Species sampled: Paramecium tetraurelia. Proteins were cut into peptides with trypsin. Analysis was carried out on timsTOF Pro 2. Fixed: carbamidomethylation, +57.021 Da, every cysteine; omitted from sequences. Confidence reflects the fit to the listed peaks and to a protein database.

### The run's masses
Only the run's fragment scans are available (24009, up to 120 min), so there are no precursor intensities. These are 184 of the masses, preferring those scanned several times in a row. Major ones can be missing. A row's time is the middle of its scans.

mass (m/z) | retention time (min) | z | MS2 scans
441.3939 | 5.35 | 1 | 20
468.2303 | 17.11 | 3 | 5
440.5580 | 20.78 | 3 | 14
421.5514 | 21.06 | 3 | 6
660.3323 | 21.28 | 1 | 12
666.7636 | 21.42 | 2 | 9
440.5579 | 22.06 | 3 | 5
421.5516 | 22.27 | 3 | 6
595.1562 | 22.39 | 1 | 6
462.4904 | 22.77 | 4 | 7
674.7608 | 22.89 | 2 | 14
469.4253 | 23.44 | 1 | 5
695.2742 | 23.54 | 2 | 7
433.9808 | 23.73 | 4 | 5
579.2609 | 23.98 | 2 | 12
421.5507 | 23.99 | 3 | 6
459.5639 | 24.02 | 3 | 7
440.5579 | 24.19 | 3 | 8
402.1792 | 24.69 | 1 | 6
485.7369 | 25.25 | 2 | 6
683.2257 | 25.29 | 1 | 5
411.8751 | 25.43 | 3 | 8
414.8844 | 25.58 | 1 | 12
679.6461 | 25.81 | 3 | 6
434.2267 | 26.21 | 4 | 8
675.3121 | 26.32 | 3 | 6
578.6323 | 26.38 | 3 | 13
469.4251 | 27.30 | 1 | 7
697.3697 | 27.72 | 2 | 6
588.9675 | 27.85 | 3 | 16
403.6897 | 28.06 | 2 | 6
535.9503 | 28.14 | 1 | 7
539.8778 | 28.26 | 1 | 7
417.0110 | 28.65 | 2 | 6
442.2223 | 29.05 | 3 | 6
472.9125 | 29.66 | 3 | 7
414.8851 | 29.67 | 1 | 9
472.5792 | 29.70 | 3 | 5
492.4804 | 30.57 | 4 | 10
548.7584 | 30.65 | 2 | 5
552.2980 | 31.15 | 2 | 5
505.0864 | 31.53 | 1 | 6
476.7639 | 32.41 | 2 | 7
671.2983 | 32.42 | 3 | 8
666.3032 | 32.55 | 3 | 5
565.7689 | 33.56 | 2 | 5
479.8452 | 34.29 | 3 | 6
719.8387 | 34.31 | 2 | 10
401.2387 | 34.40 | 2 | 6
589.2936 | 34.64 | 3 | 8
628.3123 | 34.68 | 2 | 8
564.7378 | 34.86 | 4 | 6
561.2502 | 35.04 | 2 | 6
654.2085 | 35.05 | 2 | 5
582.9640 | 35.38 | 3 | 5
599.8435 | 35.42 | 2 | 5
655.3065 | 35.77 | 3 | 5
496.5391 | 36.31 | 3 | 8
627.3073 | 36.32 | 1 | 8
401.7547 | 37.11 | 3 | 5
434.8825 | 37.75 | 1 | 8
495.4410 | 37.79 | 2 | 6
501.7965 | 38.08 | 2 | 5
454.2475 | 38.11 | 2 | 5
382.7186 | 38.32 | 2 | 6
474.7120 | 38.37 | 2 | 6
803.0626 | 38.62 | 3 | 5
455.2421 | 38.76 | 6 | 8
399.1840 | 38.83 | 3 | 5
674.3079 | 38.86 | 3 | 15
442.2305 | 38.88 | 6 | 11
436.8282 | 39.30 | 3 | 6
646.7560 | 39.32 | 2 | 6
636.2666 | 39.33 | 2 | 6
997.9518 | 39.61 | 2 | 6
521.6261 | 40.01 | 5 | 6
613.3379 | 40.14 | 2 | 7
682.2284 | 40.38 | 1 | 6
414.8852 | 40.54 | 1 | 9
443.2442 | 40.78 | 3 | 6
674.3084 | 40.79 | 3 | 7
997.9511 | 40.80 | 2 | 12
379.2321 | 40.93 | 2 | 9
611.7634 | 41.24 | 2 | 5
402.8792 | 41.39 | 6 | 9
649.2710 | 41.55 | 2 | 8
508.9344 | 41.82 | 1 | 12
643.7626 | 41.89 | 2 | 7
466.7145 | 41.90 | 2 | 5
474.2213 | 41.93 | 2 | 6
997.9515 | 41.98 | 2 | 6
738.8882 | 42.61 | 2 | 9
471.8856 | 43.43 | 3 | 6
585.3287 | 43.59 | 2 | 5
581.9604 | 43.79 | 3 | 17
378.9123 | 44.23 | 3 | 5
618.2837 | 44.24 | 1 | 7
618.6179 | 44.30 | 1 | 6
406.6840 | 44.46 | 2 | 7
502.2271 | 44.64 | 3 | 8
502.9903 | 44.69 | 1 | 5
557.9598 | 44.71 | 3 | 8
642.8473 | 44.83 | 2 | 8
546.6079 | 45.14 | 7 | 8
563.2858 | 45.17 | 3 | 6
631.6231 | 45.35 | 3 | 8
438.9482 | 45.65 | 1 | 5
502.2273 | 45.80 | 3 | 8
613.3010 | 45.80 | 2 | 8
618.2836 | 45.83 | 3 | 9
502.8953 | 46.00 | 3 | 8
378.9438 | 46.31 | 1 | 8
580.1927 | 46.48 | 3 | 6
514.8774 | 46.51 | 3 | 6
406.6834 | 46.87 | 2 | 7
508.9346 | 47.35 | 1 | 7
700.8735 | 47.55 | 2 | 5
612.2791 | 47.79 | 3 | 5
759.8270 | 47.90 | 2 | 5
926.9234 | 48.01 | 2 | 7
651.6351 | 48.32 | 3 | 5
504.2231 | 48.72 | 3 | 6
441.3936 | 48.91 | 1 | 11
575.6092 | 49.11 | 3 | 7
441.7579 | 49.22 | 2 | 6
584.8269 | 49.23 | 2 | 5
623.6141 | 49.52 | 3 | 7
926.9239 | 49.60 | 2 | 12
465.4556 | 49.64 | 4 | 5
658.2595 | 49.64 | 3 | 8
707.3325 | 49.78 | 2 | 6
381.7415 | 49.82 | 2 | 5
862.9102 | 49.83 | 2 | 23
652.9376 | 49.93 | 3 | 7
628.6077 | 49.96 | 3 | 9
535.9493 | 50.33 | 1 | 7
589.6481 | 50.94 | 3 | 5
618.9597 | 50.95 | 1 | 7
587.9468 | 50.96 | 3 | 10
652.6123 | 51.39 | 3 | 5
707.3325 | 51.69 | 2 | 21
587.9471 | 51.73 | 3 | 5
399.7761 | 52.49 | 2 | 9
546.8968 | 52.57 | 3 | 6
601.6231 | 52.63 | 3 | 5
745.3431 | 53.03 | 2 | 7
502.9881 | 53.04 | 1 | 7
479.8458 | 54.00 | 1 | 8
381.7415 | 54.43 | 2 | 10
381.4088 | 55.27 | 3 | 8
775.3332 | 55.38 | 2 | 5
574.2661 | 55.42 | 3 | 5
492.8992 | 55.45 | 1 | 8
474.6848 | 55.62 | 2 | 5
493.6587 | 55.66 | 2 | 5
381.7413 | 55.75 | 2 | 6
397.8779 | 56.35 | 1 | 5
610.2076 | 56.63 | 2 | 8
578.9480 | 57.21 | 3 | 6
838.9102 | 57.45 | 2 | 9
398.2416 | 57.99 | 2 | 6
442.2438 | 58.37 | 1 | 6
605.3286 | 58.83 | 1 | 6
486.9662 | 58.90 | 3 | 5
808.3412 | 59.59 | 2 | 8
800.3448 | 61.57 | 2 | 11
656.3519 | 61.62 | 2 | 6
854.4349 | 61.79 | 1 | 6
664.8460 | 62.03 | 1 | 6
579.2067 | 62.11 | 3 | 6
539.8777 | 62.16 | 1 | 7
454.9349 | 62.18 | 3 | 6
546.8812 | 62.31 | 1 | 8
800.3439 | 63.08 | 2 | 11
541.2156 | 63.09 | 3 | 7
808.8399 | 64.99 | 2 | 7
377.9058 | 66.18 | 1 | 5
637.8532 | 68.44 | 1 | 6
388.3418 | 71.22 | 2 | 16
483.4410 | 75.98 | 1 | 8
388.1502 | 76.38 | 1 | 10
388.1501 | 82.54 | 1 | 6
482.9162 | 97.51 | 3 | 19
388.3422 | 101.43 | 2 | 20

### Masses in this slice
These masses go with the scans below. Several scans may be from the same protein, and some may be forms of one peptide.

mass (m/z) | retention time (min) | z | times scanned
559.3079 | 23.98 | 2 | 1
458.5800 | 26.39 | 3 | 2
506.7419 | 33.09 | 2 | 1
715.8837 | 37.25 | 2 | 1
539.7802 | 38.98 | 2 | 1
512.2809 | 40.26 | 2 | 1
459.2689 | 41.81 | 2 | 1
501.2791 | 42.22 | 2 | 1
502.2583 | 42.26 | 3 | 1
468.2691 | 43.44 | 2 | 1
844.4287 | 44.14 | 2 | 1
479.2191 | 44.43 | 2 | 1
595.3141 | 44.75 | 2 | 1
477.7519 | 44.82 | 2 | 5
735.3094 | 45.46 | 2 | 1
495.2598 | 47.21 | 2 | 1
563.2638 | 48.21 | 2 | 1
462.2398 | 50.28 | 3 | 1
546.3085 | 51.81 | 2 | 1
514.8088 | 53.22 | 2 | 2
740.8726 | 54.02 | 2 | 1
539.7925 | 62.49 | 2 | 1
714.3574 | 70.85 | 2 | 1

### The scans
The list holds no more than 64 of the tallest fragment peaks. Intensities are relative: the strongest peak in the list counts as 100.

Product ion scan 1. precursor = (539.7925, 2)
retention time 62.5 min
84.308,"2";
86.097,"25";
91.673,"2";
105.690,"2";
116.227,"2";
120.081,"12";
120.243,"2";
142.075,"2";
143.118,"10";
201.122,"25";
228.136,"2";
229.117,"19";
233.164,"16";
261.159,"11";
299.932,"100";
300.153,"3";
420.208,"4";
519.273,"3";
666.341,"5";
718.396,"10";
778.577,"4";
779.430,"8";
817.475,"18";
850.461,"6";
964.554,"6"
Labelled peaks: {"86.097": "immonium L/I", "120.081": "immonium F", "201.122": "a2", "229.117": "b2", "300.153": "b3", "420.208": "y4", "519.273": "y5", "666.341": "y6", "779.430": "y7", "850.461": "y8"}
Best hit: DLALFVGSEK
Conf.: secure

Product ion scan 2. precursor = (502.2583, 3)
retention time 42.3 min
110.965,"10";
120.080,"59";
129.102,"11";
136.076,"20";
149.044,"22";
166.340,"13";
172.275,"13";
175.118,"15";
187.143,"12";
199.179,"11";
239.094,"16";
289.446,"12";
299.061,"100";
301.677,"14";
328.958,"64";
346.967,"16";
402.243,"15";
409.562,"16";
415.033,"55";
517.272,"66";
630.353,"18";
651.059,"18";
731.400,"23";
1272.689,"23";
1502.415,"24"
Labelled peaks: {"175.118": "y1", "402.243": "y3", "517.272": "y4", "630.353": "y5", "731.400": "y6"}
Best hit: QTTISNETIDNLR
Conf.: probable

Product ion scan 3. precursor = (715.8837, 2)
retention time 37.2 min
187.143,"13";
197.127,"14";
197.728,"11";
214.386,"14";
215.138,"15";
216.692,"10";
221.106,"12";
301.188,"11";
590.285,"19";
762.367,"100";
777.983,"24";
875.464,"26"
Labelled peaks: {"187.143": "a2", "197.127": "b2-H2O", "215.138": "b2", "590.285": "y5", "762.367": "y7", "875.464": "y8"}
Best hit: LTLNNLATNQNSK
Conf.: probable

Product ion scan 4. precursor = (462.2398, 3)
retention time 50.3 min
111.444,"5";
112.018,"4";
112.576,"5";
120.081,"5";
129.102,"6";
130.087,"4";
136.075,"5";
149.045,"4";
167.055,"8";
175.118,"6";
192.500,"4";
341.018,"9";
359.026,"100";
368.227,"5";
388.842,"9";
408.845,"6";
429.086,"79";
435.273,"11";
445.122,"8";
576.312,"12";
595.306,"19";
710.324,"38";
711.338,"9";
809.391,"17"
Labelled peaks: {"120.081": "immonium F", "136.075": "immonium Y", "175.118": "y1", "435.273": "y3", "576.312": "b5", "595.306": "y4", "710.324": "y5", "809.391": "y6"}
Best hit: KYNGIVDCFIR
Conf.: secure

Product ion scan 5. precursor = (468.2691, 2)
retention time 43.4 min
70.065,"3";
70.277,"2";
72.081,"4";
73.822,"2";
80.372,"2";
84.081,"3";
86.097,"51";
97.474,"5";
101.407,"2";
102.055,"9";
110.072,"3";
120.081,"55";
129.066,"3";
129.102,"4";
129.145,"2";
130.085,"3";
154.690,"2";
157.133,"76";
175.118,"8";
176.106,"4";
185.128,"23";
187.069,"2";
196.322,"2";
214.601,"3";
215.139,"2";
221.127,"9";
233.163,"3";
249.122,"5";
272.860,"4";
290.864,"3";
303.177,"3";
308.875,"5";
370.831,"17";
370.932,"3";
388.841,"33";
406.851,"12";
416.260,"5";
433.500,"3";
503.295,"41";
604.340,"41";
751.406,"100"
Labelled peaks: {"86.097": "immonium L/I", "120.081": "immonium F", "157.133": "a2", "175.118": "y1", "185.128": "b2", "221.127": "internal FT-CO", "249.122": "internal FT", "303.177": "y2", "416.260": "y3", "503.295": "y4", "604.340": "y5", "751.406": "y6"}
Best hit: ALFTSLQR
Conf.: secure

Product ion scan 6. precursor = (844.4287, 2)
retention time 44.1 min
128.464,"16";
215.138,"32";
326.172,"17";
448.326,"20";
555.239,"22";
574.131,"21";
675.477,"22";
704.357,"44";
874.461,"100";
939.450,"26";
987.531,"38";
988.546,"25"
Labelled peaks: {"215.138": "a2", "326.172": "b3-H2O", "555.239": "b5-H2O", "704.357": "y6", "874.461": "y8", "987.531": "y9"}
Best hit: EITNDQLGITDNQVK
Conf.: uncertain

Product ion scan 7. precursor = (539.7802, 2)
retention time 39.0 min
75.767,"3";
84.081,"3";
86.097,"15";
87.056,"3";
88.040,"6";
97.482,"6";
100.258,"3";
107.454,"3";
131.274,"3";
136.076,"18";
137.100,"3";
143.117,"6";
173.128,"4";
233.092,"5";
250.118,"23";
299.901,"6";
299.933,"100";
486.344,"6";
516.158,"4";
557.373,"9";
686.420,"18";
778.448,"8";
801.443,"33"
Labelled peaks: {"86.097": "immonium L/I", "87.056": "a1", "88.040": "immonium D", "136.076": "immonium Y", "250.118": "a2", "486.344": "y4", "557.373": "y5", "686.420": "y6", "801.443": "y7"}
Best hit: NYDEAVLVR
Conf.: secure

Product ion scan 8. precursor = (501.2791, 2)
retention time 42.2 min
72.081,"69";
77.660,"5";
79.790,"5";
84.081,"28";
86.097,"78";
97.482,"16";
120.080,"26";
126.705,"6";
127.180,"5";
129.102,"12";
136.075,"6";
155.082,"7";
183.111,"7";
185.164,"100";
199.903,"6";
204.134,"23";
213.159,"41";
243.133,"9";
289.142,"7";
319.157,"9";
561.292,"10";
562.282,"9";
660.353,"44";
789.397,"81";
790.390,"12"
Labelled peaks: {"72.081": "immonium V", "84.081": "immonium K-NH3", "86.097": "immonium L/I", "129.102": "y1-H2O", "185.164": "a2", "204.134": "y2", "213.159": "b2", "243.133": "internal LE", "319.157": "y3", "561.292": "y5", "660.353": "y6", "789.397": "y7"}
Best hit: VLEVELDGK
Conf.: secure

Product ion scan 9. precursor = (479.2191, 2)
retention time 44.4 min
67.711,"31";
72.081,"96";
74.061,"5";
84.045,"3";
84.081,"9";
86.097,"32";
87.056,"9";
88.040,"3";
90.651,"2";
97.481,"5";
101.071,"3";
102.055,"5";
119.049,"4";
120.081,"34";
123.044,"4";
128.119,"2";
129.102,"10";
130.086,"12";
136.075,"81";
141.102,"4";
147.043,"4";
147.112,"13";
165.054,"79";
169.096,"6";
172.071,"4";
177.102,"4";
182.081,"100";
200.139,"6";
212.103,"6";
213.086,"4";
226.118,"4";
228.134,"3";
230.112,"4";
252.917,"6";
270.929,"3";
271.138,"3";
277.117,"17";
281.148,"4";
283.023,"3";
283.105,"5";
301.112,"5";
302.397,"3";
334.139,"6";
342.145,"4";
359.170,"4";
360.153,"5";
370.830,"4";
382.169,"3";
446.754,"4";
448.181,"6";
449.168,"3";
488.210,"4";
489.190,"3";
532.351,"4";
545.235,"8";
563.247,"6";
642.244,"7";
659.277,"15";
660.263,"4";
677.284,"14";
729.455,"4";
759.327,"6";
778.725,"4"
Labelled peaks: {"72.081": "immonium V", "74.061": "immonium T", "84.045": "immonium E-H2O", "87.056": "immonium N", "101.071": "a1", "102.055": "immonium E", "120.081": "immonium F", "136.075": "immonium Y", "172.071": "internal GN", "182.081": "y1", "212.103": "b2-H2O", "213.086": "b2-NH3", "230.112": "b2", "271.138": "internal GNV", "277.117": "internal FE", "281.148": "y2", "283.105": "internal EGN-H2O", "301.112": "internal EGN", "334.139": "internal FEG", "359.170": "b3-H2O", "360.153": "b3-NH3", "448.181": "internal FEGN", "488.210": "b4-H2O", "489.190": "b4-NH3", "545.235": "b5-H2O", "563.247": "b5", "659.277": "b6-H2O", "660.263": "b6-NH3", "677.284": "b6", "759.327": "b7-NH3"}
Best hit: QTFEGNVY
Conf.: probable

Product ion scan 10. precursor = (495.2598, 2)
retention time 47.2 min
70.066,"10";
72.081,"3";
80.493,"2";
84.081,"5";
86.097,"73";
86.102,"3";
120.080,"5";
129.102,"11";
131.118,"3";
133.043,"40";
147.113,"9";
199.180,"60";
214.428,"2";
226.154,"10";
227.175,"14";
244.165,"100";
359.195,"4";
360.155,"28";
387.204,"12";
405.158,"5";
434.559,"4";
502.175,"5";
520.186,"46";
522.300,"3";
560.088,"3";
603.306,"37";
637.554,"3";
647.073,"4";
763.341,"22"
Labelled peaks: {"70.066": "immonium P", "84.081": "immonium K-NH3", "86.097": "immonium L/I", "120.080": "immonium F", "129.102": "y1-H2O", "133.043": "immonium C(cam)", "147.113": "y1", "199.180": "a2", "226.154": "y2-H2O", "227.175": "b2", "244.165": "y2", "359.195": "y3", "360.155": "internal PFD", "387.204": "b3", "405.158": "internal CPF", "520.186": "internal CPFD", "603.306": "y5", "763.341": "y6"}
Best hit: LLCPFDPK
Conf.: probable

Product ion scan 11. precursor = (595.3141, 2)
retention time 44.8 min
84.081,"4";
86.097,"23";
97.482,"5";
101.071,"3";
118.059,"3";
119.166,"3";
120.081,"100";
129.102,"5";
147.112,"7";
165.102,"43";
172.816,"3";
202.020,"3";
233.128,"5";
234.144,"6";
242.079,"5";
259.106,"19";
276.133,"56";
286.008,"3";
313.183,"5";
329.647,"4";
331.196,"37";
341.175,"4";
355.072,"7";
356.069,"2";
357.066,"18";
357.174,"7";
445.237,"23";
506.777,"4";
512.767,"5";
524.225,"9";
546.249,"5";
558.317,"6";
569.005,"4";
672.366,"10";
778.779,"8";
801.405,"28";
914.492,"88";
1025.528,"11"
Labelled peaks: {"84.081": "immonium K-NH3", "86.097": "immonium L/I", "101.071": "immonium Q", "120.081": "immonium F", "129.102": "y1-H2O", "147.112": "y1", "234.144": "y2", "259.106": "b2-NH3", "276.133": "b2", "313.183": "y3-H2O", "331.196": "y3", "357.174": "internal LEN", "445.237": "y4", "512.767": "y9-H2O 2+", "558.317": "y5", "672.366": "y6", "801.405": "y7", "914.492": "y8", "1025.528": "y9-NH3"}
Best hit: FQLENINPSK
Conf.: secure

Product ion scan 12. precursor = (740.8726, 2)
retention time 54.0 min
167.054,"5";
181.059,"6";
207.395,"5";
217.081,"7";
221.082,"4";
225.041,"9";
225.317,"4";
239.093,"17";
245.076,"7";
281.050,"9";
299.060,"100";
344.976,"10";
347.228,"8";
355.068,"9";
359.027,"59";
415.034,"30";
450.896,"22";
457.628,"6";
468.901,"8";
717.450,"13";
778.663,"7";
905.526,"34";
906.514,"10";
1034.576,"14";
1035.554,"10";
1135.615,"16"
Labelled peaks: {"217.081": "a2", "245.076": "b2", "347.228": "y3", "717.450": "y7", "905.526": "y9", "1034.576": "y10", "1135.615": "y11"}
Best hit: DETTETSGSLLSIK
Conf.: probable

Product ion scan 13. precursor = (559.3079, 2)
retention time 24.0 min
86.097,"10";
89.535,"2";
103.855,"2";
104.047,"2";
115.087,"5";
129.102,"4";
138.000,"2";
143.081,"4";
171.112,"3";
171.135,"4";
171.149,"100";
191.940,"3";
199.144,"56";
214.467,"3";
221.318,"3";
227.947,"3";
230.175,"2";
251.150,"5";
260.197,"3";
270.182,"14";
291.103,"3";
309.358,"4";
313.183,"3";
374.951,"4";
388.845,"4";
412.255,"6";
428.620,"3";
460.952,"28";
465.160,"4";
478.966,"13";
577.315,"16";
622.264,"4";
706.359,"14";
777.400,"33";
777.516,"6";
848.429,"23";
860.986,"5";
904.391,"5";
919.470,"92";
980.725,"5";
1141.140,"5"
Labelled peaks: {"86.097": "immonium L/I", "115.087": "internal AA-CO", "129.102": "y1-H2O", "143.081": "internal AA", "171.112": "internal VA", "171.149": "a2", "199.144": "b2", "260.197": "y2", "270.182": "b3", "412.255": "b5", "577.315": "y5", "706.359": "y6", "777.400": "y7", "848.429": "y8", "919.470": "y9"}
Best hit: VVAAAESTELK
Conf.: secure

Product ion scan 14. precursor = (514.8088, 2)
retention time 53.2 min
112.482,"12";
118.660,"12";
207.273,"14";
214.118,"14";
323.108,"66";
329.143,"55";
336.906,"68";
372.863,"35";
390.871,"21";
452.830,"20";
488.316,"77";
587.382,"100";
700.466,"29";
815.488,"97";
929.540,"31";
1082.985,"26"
Labelled peaks: {"214.118": "b2", "329.143": "b3", "488.316": "y4", "587.382": "y5", "700.466": "y6", "815.488": "y7", "929.540": "y8"}
Best hit: VNDLVLSIR
Conf.: secure

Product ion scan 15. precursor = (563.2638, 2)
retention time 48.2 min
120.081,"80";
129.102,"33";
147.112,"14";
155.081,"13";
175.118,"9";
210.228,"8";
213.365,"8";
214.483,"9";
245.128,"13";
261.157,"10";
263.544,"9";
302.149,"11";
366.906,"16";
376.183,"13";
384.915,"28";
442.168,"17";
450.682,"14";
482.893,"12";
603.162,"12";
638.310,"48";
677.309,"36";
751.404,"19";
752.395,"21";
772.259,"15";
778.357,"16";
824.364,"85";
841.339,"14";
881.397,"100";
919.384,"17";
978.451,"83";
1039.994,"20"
Labelled peaks: {"120.081": "immonium F", "129.102": "y1-H2O", "147.112": "y1", "155.081": "internal PG", "245.128": "b2", "302.149": "b3", "376.183": "y3", "677.309": "y6", "881.397": "y8", "978.451": "y9"}
Best hit: FPGFSVDNDK
Conf.: secure

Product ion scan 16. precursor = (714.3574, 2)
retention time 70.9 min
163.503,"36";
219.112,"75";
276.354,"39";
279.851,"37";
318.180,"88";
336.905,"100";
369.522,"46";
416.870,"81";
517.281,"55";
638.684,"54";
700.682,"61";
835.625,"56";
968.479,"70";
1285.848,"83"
Labelled peaks: {"219.112": "b2", "318.180": "b3", "517.281": "y4"}
Best hit: AFVAFIM(+15.99)DPICK
Conf.: probable

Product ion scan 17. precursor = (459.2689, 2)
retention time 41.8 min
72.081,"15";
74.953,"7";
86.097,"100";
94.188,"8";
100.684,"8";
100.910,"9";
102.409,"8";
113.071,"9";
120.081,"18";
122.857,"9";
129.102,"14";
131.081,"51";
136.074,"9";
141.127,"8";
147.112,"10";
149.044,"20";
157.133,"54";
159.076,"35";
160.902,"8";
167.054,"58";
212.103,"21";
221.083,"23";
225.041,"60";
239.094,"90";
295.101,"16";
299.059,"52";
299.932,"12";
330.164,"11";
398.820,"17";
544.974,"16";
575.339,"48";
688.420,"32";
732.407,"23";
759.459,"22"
Labelled peaks: {"72.081": "immonium V", "86.097": "immonium L/I", "129.102": "y1-H2O", "131.081": "a2", "147.112": "y1", "159.076": "b2", "212.103": "b3-H2O", "330.164": "internal LSE", "575.339": "y5", "688.420": "y6", "759.459": "y7"}
Best hit: ASALSELVK
Conf.: secure

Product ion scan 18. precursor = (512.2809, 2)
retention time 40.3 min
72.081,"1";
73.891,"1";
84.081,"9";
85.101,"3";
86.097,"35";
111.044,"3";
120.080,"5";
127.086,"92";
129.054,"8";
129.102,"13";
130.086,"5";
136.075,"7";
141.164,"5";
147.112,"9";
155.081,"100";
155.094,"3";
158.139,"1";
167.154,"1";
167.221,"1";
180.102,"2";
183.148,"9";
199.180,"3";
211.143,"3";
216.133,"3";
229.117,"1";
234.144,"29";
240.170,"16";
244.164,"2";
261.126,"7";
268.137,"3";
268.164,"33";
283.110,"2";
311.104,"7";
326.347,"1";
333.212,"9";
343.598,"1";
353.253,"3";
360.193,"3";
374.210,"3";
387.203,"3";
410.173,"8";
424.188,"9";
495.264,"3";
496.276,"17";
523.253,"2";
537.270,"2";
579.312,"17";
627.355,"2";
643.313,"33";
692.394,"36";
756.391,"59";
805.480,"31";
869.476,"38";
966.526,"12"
Labelled peaks: {"72.081": "immonium V", "84.081": "immonium K-NH3", "86.097": "immonium L/I", "127.086": "a2", "129.102": "y1-H2O", "130.086": "y1-NH3", "136.075": "immonium Y", "147.112": "y1", "155.081": "b2", "183.148": "internal PL-CO", "211.143": "internal PL", "216.133": "y2-H2O", "234.144": "y2", "240.170": "a3", "261.126": "internal IM(+15.99)", "268.164": "b3", "283.110": "internal M(+15.99)Y-CO", "311.104": "internal M(+15.99)Y", "333.212": "y3", "374.210": "internal LIM(+15.99)", "410.173": "internal M(+15.99)YV", "424.188": "internal IM(+15.99)Y", "496.276": "y4", "523.253": "internal IM(+15.99)YV", "537.270": "internal LIM(+15.99)Y", "579.312": "y5-CH4SO", "643.313": "y5", "692.394": "y6-CH4SO", "756.391": "y6", "805.480": "y7-CH4SO", "869.476": "y7", "966.526": "y8"}
Best hit: GPLIM(+15.99)YVSK
Conf.: secure

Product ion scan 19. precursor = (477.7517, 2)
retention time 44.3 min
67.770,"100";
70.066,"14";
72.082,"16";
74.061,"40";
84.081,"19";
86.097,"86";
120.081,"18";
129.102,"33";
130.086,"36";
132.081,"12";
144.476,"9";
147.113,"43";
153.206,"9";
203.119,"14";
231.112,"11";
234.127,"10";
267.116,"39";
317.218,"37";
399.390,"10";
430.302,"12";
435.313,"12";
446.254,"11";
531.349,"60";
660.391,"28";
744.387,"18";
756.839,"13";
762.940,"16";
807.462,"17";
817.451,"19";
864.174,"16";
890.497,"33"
Labelled peaks: {"74.061": "immonium T", "84.081": "immonium K-NH3", "86.097": "immonium L/I", "120.081": "immonium F", "129.102": "y1-H2O", "130.086": "y1-NH3", "147.113": "y1", "231.112": "b2-CH4SO", "267.116": "a2", "317.218": "y3", "430.302": "y4", "531.349": "y5", "660.391": "y6", "744.387": "b7-CH4SO", "807.462": "y7"}
Best hit: M(+15.99)FETLGLK
Conf.: secure

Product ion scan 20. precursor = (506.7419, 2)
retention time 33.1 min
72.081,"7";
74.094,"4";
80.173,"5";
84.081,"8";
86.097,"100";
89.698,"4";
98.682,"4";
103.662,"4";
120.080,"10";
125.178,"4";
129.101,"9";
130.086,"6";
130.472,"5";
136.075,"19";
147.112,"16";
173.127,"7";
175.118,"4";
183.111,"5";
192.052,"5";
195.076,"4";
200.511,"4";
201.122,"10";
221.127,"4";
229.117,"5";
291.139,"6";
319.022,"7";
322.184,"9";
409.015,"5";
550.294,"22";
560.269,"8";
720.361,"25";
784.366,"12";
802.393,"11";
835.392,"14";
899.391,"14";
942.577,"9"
Labelled peaks: {"72.081": "immonium V", "86.097": "immonium L/I", "120.080": "immonium F", "175.118": "y1", "201.122": "a2", "229.117": "b2", "322.184": "y2", "550.294": "y4", "720.361": "y6-CH4SO", "784.366": "y6", "835.392": "y7-CH4SO", "899.391": "y7"}
Best hit: IDSM(+15.99)VEFR
Conf.: secure

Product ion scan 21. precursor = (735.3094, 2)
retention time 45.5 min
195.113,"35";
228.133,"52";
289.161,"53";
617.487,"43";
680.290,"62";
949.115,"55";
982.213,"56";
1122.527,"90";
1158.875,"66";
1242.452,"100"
Labelled peaks: {"228.133": "b2", "289.161": "y2", "680.290": "y5"}
Best hit: VQM(+15.99)DNWFDENR
Conf.: probable

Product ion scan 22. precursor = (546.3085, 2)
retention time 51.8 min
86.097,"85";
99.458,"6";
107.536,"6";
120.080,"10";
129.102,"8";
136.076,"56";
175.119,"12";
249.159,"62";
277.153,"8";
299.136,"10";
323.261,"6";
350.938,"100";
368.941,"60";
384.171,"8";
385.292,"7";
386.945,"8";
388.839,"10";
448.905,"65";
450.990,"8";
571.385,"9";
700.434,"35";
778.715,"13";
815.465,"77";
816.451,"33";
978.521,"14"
Labelled peaks: {"86.097": "immonium L/I", "136.076": "immonium Y", "175.119": "y1", "249.159": "a2", "277.153": "b2", "571.385": "y5", "700.434": "y6", "815.465": "y7", "978.521": "y8"}
Best hit: LYDEAILVR
Conf.: secure

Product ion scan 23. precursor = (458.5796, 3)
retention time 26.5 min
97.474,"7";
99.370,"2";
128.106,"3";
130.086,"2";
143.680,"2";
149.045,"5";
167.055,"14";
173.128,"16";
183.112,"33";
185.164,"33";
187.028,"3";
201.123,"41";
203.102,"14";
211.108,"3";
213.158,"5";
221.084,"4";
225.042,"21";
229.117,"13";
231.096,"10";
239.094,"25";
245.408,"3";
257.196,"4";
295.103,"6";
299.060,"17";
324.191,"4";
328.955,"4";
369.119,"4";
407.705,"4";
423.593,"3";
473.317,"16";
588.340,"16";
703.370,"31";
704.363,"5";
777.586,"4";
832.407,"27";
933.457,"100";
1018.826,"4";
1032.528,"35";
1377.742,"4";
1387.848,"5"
Labelled peaks: {"130.086": "y1-NH3", "185.164": "internal VI-CO", "201.123": "a2", "203.102": "internal TE-CO", "211.108": "b2-H2O", "213.158": "internal VI", "229.117": "b2", "231.096": "internal TE", "324.191": "b3-H2O", "407.705": "y7-H2O 2+", "473.317": "y4", "588.340": "y5", "703.370": "y6", "832.407": "y7", "933.457": "y8", "1032.528": "y9"}
Best hit: EVIVTEDDGIRK
Conf.: secure

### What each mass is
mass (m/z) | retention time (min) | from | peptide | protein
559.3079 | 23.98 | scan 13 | VVAAAESTELK | Chromosome undetermined scaffold_20, whole genome shotgun sequence (A0CLN5)
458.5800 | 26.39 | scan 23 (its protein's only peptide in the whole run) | EVIVTEDDGIRK | acetyl-CoA C-acyltransferase (A0E400) (rests on one peptide)
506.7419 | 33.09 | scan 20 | IDSM(+15.99)VEFR | Uncharacterized protein (A0CEV1)
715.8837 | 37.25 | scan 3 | LTLNNLATNQNSK | Uncharacterized protein (A0CLV8)
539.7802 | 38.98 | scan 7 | NYDEAVLVR | a variant or close relative of Uncharacterized protein (A0CEV1)
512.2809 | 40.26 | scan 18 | GPLIM(+15.99)YVSK | Tr-type G domain-containing protein (A0CEH0)
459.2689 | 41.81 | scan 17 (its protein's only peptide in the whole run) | ASALSELVK | V-type proton ATPase subunit C (A0DMM7) (rests on one peptide)
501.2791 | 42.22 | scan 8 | VLEVELDGK | vhaA3
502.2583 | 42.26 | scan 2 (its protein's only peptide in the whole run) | QTTISNETIDNLR | Uncharacterized protein (A0DEB7) (rests on one peptide)
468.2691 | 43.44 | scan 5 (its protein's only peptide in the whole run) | ALFTSLQR | Aminotransferase class I/classII large domain-containing protein (A0E2A1) (rests on one peptide)
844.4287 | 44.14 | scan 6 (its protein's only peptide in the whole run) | EITNDQLGITDNQVK (uncertain) | Small ribosomal subunit protein uS2 (A0ECJ9), if the peptide is right (rests on one peptide)
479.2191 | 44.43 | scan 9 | QTFEGNVY | 60S ribosomal protein L11 (A0CBU3)
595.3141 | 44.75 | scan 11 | FQLENINPSK | Peptidase M16 C-terminal domain-containing protein (A0DCF4)
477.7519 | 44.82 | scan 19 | M(+15.99)FETLGLK | Tr-type G domain-containing protein (A0CEH0)
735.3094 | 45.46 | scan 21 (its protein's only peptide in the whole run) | VQM(+15.99)DNWFDENR | Cytochrome b-c1 complex subunit Rieske, mitochondrial (A0D3T1) (rests on one peptide)
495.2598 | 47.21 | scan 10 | LLCPFDPK | ADP,ATP carrier protein (A0BX73)
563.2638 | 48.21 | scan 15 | FPGFSVDNDK | Chromosome undetermined scaffold_20, whole genome shotgun sequence (A0CLN5)
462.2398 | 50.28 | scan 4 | KYNGIVDCFIR | ADP,ATP carrier protein (A0BX73)
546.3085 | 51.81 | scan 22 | LYDEAILVR | Uncharacterized protein (A0CEV1)
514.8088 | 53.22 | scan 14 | VNDLVLSIR | Tr-type G domain-containing protein (A0CEH0)
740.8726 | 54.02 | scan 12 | DETTETSGSLLSIK | a variant or close relative of Peptidase M16 C-terminal domain-containing protein (A0DCF4)
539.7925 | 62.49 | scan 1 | DLALFVGSEK | Uncharacterized protein (A0CLV8)
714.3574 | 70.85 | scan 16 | AFVAFIM(+15.99)DPICK | Tr-type G domain-containing protein (A0CEH0)

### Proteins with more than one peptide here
- Scans 1 and 3: 2 peptides of Uncharacterized protein (GSPATT00038700001, A0CLV8). These scans cover residues 368-380 and 386-395 of its 752 residues.
- Scans 4 and 10: 2 peptides of ADP,ATP carrier protein (GSPATT00032993001, A0BX73). These scans cover residues 266-276 and 314-321 of its 521 residues.
- Scans 7, 20 and 22: 3 peptides of Uncharacterized protein (GSPATT00037757001, A0CEV1) or of its close relatives.
- Scans 11 and 12: 2 peptides of Peptidase M16 C-terminal domain-containing protein (GSPATT00015599001, A0DCF4) or of its close relatives.
- Scans 13 and 15: 2 peptides of Chromosome undetermined scaffold_20, whole genome shotgun sequence (GSPATT00008251001, A0CLN5). These scans cover residues 74-84 and 181-190 of its 313 residues.
- Scans 14, 16, 18 and 19: 4 peptides of Tr-type G domain-containing protein (GSPATT00037624001, A0CEH0). These scans cover residues 260-271, 287-294, 364-372 and 803-811 of its 830 residues.